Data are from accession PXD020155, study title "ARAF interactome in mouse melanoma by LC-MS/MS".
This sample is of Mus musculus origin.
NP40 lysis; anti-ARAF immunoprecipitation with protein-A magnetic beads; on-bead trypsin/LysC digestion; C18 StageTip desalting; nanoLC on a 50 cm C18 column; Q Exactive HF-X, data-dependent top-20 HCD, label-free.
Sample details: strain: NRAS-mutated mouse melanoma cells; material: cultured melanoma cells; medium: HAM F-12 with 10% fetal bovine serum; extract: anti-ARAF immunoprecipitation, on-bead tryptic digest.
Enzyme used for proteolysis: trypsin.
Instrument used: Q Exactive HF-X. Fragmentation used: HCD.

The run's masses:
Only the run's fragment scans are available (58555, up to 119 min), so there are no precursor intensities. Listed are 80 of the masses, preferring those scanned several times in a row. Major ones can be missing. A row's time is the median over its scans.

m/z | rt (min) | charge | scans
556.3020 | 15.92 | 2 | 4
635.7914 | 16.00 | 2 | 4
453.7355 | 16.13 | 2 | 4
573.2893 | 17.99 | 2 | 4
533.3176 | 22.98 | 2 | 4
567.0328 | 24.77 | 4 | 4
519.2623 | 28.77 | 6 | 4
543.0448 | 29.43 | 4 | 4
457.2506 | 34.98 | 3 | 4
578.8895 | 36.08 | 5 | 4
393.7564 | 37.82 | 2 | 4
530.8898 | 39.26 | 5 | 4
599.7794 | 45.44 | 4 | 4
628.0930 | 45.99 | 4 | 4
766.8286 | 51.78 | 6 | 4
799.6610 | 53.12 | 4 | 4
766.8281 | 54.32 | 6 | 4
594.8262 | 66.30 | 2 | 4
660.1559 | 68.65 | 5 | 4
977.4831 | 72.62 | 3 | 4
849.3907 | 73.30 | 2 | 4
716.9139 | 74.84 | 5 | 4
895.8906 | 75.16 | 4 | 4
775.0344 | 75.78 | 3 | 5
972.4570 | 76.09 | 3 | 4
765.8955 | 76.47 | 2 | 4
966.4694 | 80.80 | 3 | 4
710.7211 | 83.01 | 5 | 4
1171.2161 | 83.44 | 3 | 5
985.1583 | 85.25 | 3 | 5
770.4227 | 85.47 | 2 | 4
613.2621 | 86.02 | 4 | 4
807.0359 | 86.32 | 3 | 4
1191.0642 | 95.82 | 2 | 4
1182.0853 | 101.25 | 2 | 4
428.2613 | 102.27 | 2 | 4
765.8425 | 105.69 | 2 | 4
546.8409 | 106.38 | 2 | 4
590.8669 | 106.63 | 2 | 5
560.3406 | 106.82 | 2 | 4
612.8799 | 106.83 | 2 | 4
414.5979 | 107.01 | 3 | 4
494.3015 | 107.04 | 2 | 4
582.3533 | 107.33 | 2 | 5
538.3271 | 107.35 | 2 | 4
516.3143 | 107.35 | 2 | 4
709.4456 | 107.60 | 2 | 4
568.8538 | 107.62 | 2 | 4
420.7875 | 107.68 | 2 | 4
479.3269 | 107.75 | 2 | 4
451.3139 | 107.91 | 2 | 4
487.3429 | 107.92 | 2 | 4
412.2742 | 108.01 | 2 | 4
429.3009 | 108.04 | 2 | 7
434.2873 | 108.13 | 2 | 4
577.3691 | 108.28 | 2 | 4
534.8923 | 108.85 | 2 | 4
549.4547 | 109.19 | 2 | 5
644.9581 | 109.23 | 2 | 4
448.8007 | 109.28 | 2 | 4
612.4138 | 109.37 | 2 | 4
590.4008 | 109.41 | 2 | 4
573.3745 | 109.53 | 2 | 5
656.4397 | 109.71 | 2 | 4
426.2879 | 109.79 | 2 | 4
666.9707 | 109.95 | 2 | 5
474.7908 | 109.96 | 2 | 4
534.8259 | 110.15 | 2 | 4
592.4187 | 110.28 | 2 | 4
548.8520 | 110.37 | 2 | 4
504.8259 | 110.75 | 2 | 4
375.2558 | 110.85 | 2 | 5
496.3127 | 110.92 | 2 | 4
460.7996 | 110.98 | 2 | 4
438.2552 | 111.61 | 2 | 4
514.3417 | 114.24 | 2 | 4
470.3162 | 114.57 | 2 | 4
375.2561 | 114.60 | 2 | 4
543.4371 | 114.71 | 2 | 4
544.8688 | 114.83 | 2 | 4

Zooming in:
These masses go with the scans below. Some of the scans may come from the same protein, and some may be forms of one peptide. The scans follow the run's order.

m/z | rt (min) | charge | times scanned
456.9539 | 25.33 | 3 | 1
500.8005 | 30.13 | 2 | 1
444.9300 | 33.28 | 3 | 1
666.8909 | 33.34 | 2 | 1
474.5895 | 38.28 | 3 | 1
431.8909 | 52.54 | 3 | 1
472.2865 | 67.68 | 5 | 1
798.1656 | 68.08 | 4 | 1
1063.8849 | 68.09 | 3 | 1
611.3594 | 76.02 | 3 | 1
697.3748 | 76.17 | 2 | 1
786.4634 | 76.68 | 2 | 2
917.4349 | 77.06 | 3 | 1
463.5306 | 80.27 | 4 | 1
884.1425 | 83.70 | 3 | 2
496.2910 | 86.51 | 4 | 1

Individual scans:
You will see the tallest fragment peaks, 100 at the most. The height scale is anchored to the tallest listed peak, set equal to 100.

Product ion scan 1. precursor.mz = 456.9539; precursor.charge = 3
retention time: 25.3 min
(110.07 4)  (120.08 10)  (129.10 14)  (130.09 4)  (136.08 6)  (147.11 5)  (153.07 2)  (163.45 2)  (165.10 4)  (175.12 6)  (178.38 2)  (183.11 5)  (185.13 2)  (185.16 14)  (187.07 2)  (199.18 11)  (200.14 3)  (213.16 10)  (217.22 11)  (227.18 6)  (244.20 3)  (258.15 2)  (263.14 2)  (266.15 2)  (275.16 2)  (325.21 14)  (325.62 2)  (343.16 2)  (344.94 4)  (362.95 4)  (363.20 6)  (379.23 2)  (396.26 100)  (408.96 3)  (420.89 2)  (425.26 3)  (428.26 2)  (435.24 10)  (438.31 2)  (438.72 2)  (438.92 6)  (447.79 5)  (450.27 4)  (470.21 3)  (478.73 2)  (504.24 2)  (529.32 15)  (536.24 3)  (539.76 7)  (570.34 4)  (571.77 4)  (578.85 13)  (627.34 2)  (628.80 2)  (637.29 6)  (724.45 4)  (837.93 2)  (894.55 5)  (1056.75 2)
Peptide: VLVYGLGHKVKR
Estimated probability: 90%
Other candidates: none found
Identified fragments: 110.07: H immonium, 136.08: Y immonium, 175.12: y(1), 185.16: a(2), 213.16: b(2), 447.79: y(8)^2+, 529.32: y(9)^2+, 570.34: y(10)-17^2+, 578.85: y(10)^2+, 724.45: y(6), 894.55: y(8)

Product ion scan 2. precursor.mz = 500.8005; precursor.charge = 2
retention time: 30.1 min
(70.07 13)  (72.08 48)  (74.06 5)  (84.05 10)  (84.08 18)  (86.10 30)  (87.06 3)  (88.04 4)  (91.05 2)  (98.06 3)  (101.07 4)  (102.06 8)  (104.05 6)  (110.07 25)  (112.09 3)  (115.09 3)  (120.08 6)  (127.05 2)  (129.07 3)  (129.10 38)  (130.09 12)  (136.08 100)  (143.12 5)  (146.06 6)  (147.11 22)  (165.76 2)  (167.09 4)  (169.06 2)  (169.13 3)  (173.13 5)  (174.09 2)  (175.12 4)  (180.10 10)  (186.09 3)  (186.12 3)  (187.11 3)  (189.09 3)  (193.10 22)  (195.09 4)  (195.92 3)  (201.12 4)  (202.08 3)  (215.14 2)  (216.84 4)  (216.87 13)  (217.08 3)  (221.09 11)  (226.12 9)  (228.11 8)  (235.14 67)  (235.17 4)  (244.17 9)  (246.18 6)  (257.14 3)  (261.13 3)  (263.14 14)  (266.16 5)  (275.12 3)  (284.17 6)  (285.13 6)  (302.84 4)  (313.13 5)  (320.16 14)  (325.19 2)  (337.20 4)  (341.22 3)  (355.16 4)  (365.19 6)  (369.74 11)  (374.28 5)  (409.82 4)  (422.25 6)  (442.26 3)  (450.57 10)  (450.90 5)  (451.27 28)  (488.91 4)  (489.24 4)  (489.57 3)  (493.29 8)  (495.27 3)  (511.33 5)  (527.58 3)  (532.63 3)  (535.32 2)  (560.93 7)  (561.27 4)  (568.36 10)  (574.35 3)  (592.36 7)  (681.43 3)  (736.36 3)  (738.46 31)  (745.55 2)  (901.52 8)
Peptide: VYGLGHKVK
Estimated probability: 99%
Other candidates: none found
Identified fragments: 72.08: V immonium, 84.08: K-17 immonium, 86.10: L/I immonium, 110.07: H immonium, 129.10: y(1)-18, 130.09: y(1)-17, 136.08: Y immonium, 147.11: y(1), 167.09: internal GH-28, 193.10: internal YG-28, 195.09: internal GH, 221.09: internal YG, 235.14: a(2), 246.18: y(2), 263.14: b(2), 266.16: internal HK, 320.16: b(3), 341.22: y(6)^2+, 365.19: internal GLGH, 369.74: y(7)^2+, 374.28: y(3), 422.25: internal GHKV, 451.27: y(8)^2+, 511.33: y(4), 568.36: y(5), 681.43: y(6), 738.46: y(7), 901.52: y(8)

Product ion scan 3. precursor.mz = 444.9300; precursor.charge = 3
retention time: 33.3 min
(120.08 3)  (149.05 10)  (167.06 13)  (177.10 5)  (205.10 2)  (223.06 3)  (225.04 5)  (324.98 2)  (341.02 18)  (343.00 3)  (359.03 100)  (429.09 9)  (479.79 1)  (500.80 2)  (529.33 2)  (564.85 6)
Peptide: GFAVVEIRSRAK
Estimated probability: 90%
Other candidates: none found
Identified fragments: 120.08: F immonium, 177.10: a(2), 205.10: b(2), 479.79: y(8)^2+, 529.33: y(9)^2+, 564.85: y(10)^2+

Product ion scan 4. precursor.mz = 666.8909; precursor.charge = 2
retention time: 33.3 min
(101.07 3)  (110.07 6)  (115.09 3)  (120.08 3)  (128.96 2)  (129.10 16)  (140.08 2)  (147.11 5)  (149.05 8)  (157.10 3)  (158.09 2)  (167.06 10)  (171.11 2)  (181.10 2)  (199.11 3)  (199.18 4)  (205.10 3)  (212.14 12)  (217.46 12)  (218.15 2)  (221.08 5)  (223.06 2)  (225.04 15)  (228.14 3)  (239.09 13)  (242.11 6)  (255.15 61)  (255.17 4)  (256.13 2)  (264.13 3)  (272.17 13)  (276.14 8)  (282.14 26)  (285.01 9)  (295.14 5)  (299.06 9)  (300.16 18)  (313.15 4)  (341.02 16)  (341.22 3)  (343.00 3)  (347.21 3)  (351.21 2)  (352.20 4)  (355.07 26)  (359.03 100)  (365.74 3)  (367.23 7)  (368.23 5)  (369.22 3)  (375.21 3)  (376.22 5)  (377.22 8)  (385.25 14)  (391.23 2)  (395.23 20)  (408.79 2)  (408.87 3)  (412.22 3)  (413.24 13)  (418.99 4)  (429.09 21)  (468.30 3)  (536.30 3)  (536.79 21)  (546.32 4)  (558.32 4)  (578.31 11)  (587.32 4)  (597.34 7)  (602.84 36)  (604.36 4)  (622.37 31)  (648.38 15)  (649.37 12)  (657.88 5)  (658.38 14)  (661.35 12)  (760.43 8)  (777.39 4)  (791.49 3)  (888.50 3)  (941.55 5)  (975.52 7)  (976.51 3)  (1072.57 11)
Peptide: GFAVVEIRSRAK
Estimated probability: 90%
Other candidates: none found
Identified fragments: 120.08: F immonium, 129.10: y(1)-18, 147.11: y(1), 205.10: b(2), 218.15: y(2), 276.14: b(3), 347.21: a(4), 365.74: y(6)^2+, 375.21: b(4), 558.32: b(10)^2+, 657.88: parent-18^2+, 658.38: parent-17^2+, 941.55: y(8)-17

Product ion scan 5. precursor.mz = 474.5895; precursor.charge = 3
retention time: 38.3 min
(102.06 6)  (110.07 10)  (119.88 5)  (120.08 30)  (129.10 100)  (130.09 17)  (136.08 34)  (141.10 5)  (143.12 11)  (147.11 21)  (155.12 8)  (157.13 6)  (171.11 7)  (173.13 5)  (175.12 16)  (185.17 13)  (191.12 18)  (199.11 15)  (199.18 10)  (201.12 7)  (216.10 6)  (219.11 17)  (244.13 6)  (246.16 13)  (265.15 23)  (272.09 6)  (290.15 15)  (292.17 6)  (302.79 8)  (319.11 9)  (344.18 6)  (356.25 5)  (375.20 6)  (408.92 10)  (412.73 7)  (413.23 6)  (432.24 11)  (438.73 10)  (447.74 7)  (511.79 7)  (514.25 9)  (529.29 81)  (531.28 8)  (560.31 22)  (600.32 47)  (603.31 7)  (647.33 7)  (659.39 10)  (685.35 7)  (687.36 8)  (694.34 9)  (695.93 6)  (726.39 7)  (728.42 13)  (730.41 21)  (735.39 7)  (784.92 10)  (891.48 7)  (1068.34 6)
Peptide: KDSSLYKAPWAR
Estimated probability: 99%
Other candidates: none found
Identified fragments: 136.08: Y immonium, 175.12: y(1), 244.13: b(2), 246.16: y(2), 265.15: y(4)^2+, 432.24: y(3), 438.73: b(8)-17^2+, 514.25: b(5)-17, 529.29: y(4), 531.28: b(5), 600.32: y(5), 647.33: y(11)^2+, 694.34: b(6), 728.42: y(6), 891.48: y(7)

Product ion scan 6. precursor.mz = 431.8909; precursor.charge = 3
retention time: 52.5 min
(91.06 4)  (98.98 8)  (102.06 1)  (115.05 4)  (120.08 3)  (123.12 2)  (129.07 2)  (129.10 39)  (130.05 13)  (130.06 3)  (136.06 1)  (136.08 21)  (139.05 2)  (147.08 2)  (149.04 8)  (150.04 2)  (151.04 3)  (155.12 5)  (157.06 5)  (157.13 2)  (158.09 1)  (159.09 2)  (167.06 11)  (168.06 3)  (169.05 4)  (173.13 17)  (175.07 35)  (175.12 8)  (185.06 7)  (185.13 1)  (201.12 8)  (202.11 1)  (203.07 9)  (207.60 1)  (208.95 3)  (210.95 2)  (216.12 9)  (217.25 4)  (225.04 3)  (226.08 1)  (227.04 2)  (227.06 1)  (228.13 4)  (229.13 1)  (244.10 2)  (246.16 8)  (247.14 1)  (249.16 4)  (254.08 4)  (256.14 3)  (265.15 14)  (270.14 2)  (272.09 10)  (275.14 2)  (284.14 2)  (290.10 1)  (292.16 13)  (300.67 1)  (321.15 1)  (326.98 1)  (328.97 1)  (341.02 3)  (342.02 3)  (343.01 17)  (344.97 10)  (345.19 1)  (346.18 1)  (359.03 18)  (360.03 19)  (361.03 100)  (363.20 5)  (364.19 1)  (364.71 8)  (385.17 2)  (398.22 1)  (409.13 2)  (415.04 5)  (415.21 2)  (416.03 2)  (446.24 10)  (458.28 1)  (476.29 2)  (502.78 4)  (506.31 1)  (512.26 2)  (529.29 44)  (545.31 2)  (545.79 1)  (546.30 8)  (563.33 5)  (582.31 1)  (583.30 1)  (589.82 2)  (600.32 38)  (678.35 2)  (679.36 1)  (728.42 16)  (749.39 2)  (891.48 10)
Against scan 5, this peptide measures about 128.10 Da lighter. Recurring here: scan 5's y(1), y(2), y(4), y(4)^2+, y(5), y(6) and y(7).
Peptide: DSSLYKAPWAR
Estimated probability: 99%
Other candidates: none found
Identified fragments: 136.08: Y immonium, 158.09: y(1)-17, 159.09: W immonium, 175.07: a(2), 175.12: y(1), 185.06: b(2)-18, 203.07: b(2), 229.13: y(2)-17, 246.16: y(2), 265.15: y(4)^2+, 272.09: b(3)-18, 290.10: b(3), 300.67: y(5)^2+, 363.20: internal YKA, 364.71: y(6)^2+, 385.17: b(4)-18, 415.21: y(3)-17, 446.24: y(7)^2+, 476.29: internal LYKA, 502.78: y(8)^2+, 512.26: y(4)-17, 529.29: y(4), 546.30: y(9)^2+, 583.30: y(5)-17, 589.82: y(10)^2+, 600.32: y(5), 728.42: y(6), 891.48: y(7)

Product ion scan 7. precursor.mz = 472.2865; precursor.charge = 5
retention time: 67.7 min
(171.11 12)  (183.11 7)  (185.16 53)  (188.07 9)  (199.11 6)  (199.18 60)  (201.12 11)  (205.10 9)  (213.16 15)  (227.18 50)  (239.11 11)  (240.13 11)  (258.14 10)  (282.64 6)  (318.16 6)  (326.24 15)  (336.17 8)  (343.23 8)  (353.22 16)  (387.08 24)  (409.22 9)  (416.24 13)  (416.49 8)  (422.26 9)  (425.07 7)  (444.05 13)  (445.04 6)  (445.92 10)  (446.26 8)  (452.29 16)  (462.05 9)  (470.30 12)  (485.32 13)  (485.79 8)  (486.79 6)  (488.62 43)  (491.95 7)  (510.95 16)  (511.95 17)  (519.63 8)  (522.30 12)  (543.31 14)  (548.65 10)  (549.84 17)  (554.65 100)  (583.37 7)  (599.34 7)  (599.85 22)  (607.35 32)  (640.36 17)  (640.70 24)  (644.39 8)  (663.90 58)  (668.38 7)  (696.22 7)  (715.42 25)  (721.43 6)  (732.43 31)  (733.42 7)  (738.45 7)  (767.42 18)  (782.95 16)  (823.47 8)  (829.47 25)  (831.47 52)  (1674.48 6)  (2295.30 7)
Peptide: LLVISGIPTHLDEAVVRGAIRK
Estimated probability: 99%
Other candidates: none found
Identified fragments: 171.11: internal GI, 183.11: internal IS-18, 185.16: internal LV-28, 199.11: internal PT, 199.18: a(2), 201.12: internal IS, 213.16: internal LV, 227.18: b(2), 239.11: internal TH, 240.13: internal ISG-18, 258.14: internal ISG, 318.16: internal PTH-18, 326.24: b(3), 336.17: internal PTH, 485.32: y(9)^2+, 488.62: y(13)^3+, 522.30: y(14)^3+, 549.84: y(10)^2+, 554.65: y(15)^3+, 583.37: b(6), 607.35: y(11)^2+, 640.36: y(18)^3+, 663.90: y(12)^2+, 732.43: y(13)^2+, 782.95: y(14)^2+, 829.47: b(16)^2+, 831.47: y(15)^2+

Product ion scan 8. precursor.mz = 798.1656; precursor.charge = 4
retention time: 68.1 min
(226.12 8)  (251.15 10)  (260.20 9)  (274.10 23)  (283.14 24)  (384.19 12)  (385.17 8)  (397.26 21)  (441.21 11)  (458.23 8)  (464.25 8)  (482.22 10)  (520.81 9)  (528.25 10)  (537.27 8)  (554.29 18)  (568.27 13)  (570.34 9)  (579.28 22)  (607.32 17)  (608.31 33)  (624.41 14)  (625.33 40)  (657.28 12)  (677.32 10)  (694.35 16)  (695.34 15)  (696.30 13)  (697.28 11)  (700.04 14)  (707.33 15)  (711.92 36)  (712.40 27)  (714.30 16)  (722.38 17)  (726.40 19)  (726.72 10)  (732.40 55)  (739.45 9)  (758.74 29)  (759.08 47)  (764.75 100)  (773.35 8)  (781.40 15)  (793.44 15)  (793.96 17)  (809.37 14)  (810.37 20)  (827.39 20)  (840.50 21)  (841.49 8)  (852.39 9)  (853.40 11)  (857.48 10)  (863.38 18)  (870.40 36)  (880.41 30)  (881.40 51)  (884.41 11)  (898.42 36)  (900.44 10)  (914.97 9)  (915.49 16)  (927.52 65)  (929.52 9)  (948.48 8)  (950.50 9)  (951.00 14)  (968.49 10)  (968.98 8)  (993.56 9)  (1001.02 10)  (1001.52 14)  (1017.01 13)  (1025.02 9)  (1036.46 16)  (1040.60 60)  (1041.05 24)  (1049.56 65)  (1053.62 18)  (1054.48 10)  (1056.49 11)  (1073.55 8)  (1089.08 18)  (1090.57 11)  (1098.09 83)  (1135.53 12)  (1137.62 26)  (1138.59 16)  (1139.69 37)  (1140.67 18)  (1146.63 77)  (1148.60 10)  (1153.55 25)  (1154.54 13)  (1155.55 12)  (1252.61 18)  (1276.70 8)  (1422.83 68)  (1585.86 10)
Peptide: DASPANTGLAPPPTADQYPSVVLSTDKVHIK
Estimated probability: 99%
Other candidates: none found
Identified fragments: 251.15: internal HI, 260.20: y(2), 274.10: b(3), 283.14: internal PAN, 384.19: internal PANT, 385.17: internal PTAD, 397.26: y(3), 441.21: internal PANTG, 482.22: internal PPTAD, 520.81: y(9)^2+, 554.29: internal PANTGL, 570.34: y(10)^2+, 579.28: internal PPPTAD, 624.41: y(5), 657.28: b(7), 696.30: b(8)-18, 697.28: b(8)-17, 700.04: y(19)^3+, 711.92: y(13)^2+, 714.30: b(8), 732.40: y(20)^3+, 739.45: y(6), 764.75: y(21)^3+, 793.44: y(14)^2+, 809.37: b(9)-18, 810.37: b(9)-17, 827.39: b(9), 840.50: y(7), 857.48: y(15)^2+, 880.41: b(10)-18, 881.40: b(10)-17, 898.42: b(10), 927.52: y(8), 950.50: y(17)^2+, 951.00: y(17)^2+ 13C, 1001.02: y(18)^2+, 1001.52: y(18)^2+ 13C, 1040.60: y(9), 1041.05: y(19)-17^2+, 1049.56: y(19)^2+, 1089.08: y(20)-18^2+, 1098.09: y(20)^2+, 1137.62: y(21)-18^2+, 1139.69: y(10), 1146.63: y(21)^2+, 1422.83: y(13)

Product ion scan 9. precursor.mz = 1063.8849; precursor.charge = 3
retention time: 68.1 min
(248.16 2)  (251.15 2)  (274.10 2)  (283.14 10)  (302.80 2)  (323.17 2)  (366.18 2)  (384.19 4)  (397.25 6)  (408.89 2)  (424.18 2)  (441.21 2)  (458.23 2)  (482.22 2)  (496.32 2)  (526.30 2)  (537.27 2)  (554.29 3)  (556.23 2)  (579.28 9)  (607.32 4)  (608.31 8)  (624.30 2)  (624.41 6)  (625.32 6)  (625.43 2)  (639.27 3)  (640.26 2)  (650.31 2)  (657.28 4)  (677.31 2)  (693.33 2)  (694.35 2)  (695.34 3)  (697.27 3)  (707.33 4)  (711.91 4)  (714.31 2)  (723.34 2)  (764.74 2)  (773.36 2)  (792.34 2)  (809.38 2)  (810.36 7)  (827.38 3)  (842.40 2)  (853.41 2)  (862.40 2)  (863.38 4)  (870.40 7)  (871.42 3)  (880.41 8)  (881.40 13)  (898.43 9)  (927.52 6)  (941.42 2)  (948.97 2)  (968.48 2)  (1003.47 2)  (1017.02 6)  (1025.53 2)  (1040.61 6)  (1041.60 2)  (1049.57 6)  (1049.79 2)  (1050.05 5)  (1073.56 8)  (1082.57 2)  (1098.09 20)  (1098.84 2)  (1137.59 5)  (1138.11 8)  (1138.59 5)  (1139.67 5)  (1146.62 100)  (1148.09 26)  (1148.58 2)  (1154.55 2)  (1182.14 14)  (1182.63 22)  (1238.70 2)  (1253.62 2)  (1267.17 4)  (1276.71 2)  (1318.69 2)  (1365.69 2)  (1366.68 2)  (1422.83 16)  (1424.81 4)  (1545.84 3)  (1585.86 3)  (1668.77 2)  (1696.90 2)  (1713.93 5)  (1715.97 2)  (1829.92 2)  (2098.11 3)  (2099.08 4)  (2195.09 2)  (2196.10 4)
The same neutral mass as scan 8, in a different charge state and at about the same time. Shared peaks include that scan's y(8), y(9), y(10), y(13), y(13)^2+, y(19)^2+, y(20)^2+ and y(21)^2+.
Peptide: DASPANTGLAPPPTADQYPSVVLSTDKVHIK
Estimated probability: 99%
Other candidates: none found
Identified fragments: 251.15: internal HI, 274.10: b(3), 283.14: internal PAN, 384.19: internal PANT, 397.25: y(3), 424.18: b(5)-18, 482.22: internal PPTAD, 496.32: y(4), 554.29: internal PANTGL, 556.23: b(6), 579.28: internal PPPTAD, 624.41: y(5), 639.27: b(7)-18, 640.26: b(7)-17, 657.28: b(7), 697.27: b(8)-17, 711.91: y(13)^2+, 714.31: b(8), 809.38: b(9)-18, 810.36: b(9)-17, 827.38: b(9), 880.41: b(10)-18, 881.40: b(10)-17, 898.43: b(10), 927.52: y(8), 1040.61: y(9), 1049.57: y(19)^2+, 1098.09: y(20)^2+, 1137.59: y(21)-18^2+, 1138.11: y(21)-17^2+, 1139.67: y(10), 1146.62: y(21)^2+, 1182.14: y(22)^2+, 1182.63: y(22)^2+ 13C, 1238.70: y(23)^2+, 1267.17: y(24)^2+, 1422.83: y(13), 1585.86: y(14), 1696.90: y(15)-17, 1713.93: y(15), 2098.11: y(19)

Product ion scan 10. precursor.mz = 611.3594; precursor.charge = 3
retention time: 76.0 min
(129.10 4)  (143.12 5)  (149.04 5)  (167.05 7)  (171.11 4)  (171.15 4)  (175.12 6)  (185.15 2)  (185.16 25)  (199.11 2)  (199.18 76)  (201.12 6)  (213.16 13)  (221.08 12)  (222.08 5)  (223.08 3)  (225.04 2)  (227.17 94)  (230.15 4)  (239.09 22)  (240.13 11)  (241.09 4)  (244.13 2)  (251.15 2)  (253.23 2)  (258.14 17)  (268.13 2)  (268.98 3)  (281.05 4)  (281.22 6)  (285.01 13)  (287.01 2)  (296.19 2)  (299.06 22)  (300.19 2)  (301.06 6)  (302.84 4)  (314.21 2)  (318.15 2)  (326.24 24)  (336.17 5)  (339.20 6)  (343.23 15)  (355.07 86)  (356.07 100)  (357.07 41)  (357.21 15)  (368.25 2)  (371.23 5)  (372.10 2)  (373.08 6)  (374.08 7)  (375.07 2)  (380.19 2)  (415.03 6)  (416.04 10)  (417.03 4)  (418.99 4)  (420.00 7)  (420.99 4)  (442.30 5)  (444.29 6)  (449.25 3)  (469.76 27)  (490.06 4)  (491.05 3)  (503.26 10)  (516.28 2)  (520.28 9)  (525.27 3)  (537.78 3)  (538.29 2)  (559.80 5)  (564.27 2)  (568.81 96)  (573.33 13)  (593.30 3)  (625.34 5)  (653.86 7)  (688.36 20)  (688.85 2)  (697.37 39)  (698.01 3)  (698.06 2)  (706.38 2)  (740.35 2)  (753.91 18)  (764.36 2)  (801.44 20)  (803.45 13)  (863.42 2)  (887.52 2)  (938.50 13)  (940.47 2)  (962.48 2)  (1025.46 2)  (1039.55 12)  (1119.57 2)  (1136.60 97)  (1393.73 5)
Compared with scan 7, this peptide measures about 525.34 Da lighter. The peaks in common include scan 7's b(2) and b(3). Moved by the same mass, divided by the ion's charge: scan 7's y(13)^2+ to 469.76 (y(8)^2+ here), y(14)^2+ to 520.28 (y(9)^2+ here), y(15)^2+ to 568.81 (y(10)^2+ here).
Peptide: LLVISGIPTHLDEAVVR
Estimated probability: 99%
Other candidates: none found
Identified fragments: 143.12: internal GI-28, 171.11: internal GI, 175.12: y(1), 185.16: internal LV-28, 199.11: internal PT, 199.18: a(2), 201.12: internal IS, 213.16: internal LV, 227.17: b(2), 240.13: internal ISG-18, 251.15: internal HL, 258.14: internal ISG, 300.19: internal VIS, 326.24: b(3), 336.17: y(6)-17^2+, 357.21: internal VISG, 371.23: internal ISGI, 444.29: y(4), 449.25: internal IPTH, 469.76: y(8)^2+, 520.28: y(9)^2+, 559.80: y(10)-18^2+, 564.27: internal PTHLD, 568.81: y(10)^2+, 573.33: y(5), 625.34: y(11)^2+, 653.86: y(12)^2+, 688.36: y(6), 697.37: y(13)^2+, 753.91: y(14)^2+, 801.44: y(7), 803.45: y(15)^2+, 938.50: y(8), 1039.55: y(9), 1119.57: y(10)-17, 1136.60: y(10), 1393.73: y(13)

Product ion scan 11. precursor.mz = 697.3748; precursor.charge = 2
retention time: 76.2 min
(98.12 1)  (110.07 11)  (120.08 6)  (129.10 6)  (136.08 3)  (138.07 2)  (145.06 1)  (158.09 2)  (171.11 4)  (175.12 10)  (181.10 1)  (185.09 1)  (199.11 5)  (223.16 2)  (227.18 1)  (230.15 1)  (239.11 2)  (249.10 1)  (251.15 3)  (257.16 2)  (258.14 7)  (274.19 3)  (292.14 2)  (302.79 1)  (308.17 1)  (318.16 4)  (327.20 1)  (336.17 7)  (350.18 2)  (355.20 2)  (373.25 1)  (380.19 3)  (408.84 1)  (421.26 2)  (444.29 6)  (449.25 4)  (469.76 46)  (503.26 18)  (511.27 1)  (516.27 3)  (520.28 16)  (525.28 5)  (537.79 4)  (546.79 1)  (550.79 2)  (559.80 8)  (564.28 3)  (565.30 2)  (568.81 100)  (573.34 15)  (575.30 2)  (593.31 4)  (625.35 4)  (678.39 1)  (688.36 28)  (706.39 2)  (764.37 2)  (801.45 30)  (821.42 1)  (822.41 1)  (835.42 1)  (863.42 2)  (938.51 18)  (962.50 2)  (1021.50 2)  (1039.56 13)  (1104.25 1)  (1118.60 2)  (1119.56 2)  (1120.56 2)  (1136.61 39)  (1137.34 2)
Compared with scan 10, this peptide measures about 438.32 Da lighter. Shared peaks include scan 10's y(7), y(8), y(8)^2+, y(9), y(9)^2+, y(10), y(10)^2+ and y(11)^2+.
Peptide: SGIPTHLDEAVVR
Estimated probability: 99%
Other candidates: none found
Identified fragments: 110.07: H immonium, 145.06: b(2), 158.09: y(1)-17, 171.11: internal GI, 175.12: y(1), 181.10: internal PT-18, 199.11: internal PT, 223.16: internal HL-28, 230.15: a(3), 239.11: internal TH, 251.15: internal HL, 257.16: y(2)-17, 258.14: b(3), 274.19: y(2), 318.16: internal PTH-18, 327.20: a(4), 336.17: internal PTH, 355.20: b(4), 373.25: y(3), 444.29: y(4), 449.25: internal IPTH, 469.76: y(8)^2+, 511.27: y(9)-18^2+, 520.28: y(9)^2+, 559.80: y(10)-18^2+, 564.28: internal PTHLD, 568.81: y(10)^2+, 573.34: y(5), 575.30: b(6)-18, 593.31: b(6), 625.35: y(11)^2+, 678.39: a(7), 688.36: y(6), 706.39: b(7), 801.45: y(7), 821.42: b(8), 938.51: y(8), 1021.50: b(10), 1039.56: y(9), 1118.60: y(10)-18, 1120.56: b(11), 1136.61: y(10)

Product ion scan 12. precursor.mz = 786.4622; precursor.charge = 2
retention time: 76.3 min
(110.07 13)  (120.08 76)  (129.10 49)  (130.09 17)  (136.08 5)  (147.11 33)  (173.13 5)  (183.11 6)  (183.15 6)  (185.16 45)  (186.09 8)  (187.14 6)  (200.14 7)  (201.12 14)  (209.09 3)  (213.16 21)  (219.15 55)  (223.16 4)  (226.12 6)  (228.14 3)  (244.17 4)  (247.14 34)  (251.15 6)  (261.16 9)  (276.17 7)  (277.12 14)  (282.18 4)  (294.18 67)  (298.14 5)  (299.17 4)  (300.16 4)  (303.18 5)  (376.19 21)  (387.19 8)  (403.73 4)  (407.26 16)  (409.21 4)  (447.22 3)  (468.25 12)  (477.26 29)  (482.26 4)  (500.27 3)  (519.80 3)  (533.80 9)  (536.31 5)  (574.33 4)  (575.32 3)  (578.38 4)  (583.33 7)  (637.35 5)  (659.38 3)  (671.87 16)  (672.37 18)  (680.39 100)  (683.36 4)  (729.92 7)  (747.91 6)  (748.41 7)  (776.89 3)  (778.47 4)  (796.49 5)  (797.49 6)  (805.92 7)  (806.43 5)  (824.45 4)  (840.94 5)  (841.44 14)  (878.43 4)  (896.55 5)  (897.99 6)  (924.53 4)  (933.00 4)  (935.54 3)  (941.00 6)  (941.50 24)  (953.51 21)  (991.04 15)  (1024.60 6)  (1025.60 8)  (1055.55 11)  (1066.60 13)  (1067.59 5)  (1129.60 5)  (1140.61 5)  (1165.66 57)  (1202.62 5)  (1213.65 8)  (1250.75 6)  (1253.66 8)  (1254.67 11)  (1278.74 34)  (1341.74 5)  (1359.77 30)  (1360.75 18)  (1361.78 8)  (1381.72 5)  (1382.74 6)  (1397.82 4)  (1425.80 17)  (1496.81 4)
Peptide: LVPGAREVLTEIFK
Estimated probability: 99%
Other candidates: none found
Identified fragments: 120.08: F immonium, 129.10: y(1)-18, 130.09: y(1)-17, 147.11: y(1), 185.16: a(2), 213.16: b(2), 226.12: internal PGA, 261.16: internal IF, 276.17: y(2)-18, 294.18: y(2), 407.26: y(3), 536.31: y(4), 574.33: b(11)-18^2+, 583.33: b(11)^2+, 637.35: y(5), 671.87: y(12)-17^2+, 672.37: y(12)-17^2+ 13C, 680.39: y(12)^2+, 729.92: y(13)^2+, 1165.66: b(11), 1250.75: a(12), 1278.74: b(12), 1341.74: y(12)-18, 1359.77: y(12), 1397.82: a(13), 1425.80: b(13)

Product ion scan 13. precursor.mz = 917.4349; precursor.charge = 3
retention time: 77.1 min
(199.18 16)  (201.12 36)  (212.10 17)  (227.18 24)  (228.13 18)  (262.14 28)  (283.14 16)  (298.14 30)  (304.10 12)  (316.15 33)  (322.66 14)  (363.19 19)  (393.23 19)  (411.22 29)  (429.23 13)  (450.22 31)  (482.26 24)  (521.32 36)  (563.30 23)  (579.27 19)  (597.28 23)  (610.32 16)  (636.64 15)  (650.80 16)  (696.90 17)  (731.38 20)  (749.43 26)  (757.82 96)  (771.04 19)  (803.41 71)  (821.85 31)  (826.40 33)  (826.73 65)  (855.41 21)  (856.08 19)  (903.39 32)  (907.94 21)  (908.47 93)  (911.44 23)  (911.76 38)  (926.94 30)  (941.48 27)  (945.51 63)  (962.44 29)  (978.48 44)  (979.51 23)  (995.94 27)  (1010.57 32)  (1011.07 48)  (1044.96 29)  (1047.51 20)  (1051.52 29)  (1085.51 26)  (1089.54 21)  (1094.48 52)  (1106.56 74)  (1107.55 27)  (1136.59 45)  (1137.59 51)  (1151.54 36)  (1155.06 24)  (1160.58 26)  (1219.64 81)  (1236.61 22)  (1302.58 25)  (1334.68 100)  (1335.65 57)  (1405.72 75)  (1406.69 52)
Peptide: DASPANTGLAPPPTADQYPSVVLSTDK and a potassium ion in place of a proton (+37.956 Da), position not fixed by the fragments
Estimated probability: 40%
Other candidates: none found
Identified fragments: 262.14: y(2), 363.19: y(3), 450.22: y(4), 563.30: y(5), 610.32: y(11)-17^2+, 826.40: y(24)^3+, 855.41: y(25)^3+, 911.44: parent-18^3+, 911.76: parent-17^3+, 926.94: y(17)^2+, 945.51: y(9), 962.44: y(18)^2+, 1047.51: y(20)^2+, 1089.54: y(21)-17^2+, 1155.06: y(22)^2+

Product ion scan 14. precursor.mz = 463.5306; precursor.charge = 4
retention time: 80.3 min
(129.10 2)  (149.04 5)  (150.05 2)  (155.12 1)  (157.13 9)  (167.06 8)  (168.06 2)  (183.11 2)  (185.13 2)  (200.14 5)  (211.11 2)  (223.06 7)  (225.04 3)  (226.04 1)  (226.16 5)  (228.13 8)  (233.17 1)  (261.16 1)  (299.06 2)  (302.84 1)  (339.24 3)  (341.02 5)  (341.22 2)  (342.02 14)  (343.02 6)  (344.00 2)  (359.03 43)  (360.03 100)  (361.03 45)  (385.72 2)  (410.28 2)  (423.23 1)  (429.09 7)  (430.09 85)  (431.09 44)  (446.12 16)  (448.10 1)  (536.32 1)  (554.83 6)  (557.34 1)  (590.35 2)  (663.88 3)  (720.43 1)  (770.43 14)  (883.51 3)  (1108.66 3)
Peptide: ALLNIFAPKLPHLFTR
Estimated probability: 90%
Other candidates: none found
Identified fragments: 157.13: a(2), 185.13: b(2), 385.72: y(6)^2+, 423.23: y(3), 536.32: y(4), 554.83: y(9)^2+, 590.35: y(10)^2+, 663.88: y(11)^2+, 720.43: y(12)^2+, 770.43: y(6), 883.51: y(7), 1108.66: y(9)

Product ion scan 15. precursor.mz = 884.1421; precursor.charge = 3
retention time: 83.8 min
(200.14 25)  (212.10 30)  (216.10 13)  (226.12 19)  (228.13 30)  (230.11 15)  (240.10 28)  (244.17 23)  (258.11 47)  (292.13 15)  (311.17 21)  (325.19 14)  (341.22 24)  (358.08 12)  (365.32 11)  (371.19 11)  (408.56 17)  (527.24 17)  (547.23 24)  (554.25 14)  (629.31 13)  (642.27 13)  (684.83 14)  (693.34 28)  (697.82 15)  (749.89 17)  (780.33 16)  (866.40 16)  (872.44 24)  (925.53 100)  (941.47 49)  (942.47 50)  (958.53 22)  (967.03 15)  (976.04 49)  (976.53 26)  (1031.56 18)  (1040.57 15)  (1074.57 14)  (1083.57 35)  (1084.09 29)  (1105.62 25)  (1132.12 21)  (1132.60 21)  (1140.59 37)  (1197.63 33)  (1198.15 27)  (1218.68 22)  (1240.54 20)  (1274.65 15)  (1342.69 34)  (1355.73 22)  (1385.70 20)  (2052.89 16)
Peptide: EQINSQTPGNLLHLFFTNVRPPK
Estimated probability: 90%
Other candidates: none found
Identified fragments: 230.11: a(2), 240.10: b(2)-18, 244.17: y(2), 258.11: b(2), 341.22: y(3), 371.19: b(3), 554.25: b(5)-18, 925.53: y(16)^2+, 967.03: y(17)-18^2+, 976.04: y(17)^2+, 1031.56: y(18)-17^2+, 1105.62: y(9), 1132.12: y(20)-17^2+, 1218.68: y(10), 1355.73: y(11)

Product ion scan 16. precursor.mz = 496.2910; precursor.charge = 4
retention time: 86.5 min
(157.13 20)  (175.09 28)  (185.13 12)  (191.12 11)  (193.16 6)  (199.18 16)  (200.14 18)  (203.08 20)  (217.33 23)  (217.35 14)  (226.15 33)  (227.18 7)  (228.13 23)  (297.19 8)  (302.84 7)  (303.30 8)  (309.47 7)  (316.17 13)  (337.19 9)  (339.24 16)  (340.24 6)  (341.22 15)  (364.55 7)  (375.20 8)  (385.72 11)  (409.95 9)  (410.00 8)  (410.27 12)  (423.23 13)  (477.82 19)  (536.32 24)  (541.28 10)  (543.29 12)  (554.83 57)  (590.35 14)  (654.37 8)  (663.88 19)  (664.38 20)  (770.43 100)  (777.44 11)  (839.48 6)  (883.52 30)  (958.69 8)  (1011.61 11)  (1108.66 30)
Compared with scan 14, the neutral mass is about 131.04 Da heavier. Shared peaks include that scan's y(4), y(6), y(6)^2+, y(7), y(9), y(9)^2+, y(10)^2+ and y(11)^2+. Moved by the same mass: scan 14's b(2) to 316.17 (b(3) here).
Peptide: MALLNIFAPKLPHLFTR
Estimated probability: 99%
Other candidates: none found
Identified fragments: 157.13: internal AL-28, 175.09: a(2), 185.13: internal AL, 199.18: internal LL-28, 200.14: internal LN-28, 203.08: b(2), 226.15: internal PK, 227.18: internal LL, 228.13: internal LN, 297.19: internal APK, 316.17: b(3), 337.19: y(5)^2+, 339.24: internal PKL, 341.22: internal LLN, 375.20: internal NIF, 385.72: y(6)^2+, 410.27: internal APKL, 423.23: y(3), 536.32: y(4), 543.29: b(5), 554.83: y(9)^2+, 590.35: y(10)^2+, 663.88: y(11)^2+, 664.38: y(11)^2+ 13C, 770.43: y(6), 777.44: y(13)^2+, 883.52: y(7), 1011.61: y(8), 1108.66: y(9)

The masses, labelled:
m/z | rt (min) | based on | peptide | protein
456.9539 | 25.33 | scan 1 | VLVYGLGHKVKR | Hectd4
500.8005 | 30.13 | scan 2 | VYGLGHKVK | Hectd4
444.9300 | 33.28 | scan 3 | GFAVVEIRSRAK | Hectd4
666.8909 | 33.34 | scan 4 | GFAVVEIRSRAK | Hectd4
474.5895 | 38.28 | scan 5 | KDSSLYKAPWAR | Hectd4
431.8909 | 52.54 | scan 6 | DSSLYKAPWAR | Hectd4
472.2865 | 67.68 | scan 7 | LLVISGIPTHLDEAVVRGAIRK | Hectd4
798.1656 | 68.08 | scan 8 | DASPANTGLAPPPTADQYPSVVLSTDKVHIK | Hectd4
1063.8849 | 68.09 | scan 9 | DASPANTGLAPPPTADQYPSVVLSTDKVHIK | Hectd4
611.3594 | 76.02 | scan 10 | LLVISGIPTHLDEAVVR | Hectd4
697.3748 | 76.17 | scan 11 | SGIPTHLDEAVVR | Hectd4
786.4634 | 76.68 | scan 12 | LVPGAREVLTEIFK | Hectd4
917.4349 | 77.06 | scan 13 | DASPANTGLAPPPTADQYPSVVLSTDK with a potassium ion in place of a proton (+37.956 Da); the site is not settled (only a guess) | Hectd4, if the peptide is right
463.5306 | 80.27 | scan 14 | ALLNIFAPKLPHLFTR | Hectd4
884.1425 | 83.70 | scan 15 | EQINSQTPGNLLHLFFTNVRPPK | Hectd4
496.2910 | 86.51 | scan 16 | MALLNIFAPKLPHLFTR | Hectd4

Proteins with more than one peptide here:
- Scans 1, 2, 3, 4, 5, 6, 7, 8, 9, 10, 11, 12, 14, 15 and 16: 13 peptides of HECT domain E3 ubiquitin protein ligase 4 (Hectd4, E9Q2E4). These scans cover residues 2873-2889, 3029-3052, 3067-3097, 3399-3420, 3589-3600, 3667-3680 and 3707-3729 of its 4418 residues. Scan 13 may belong here too.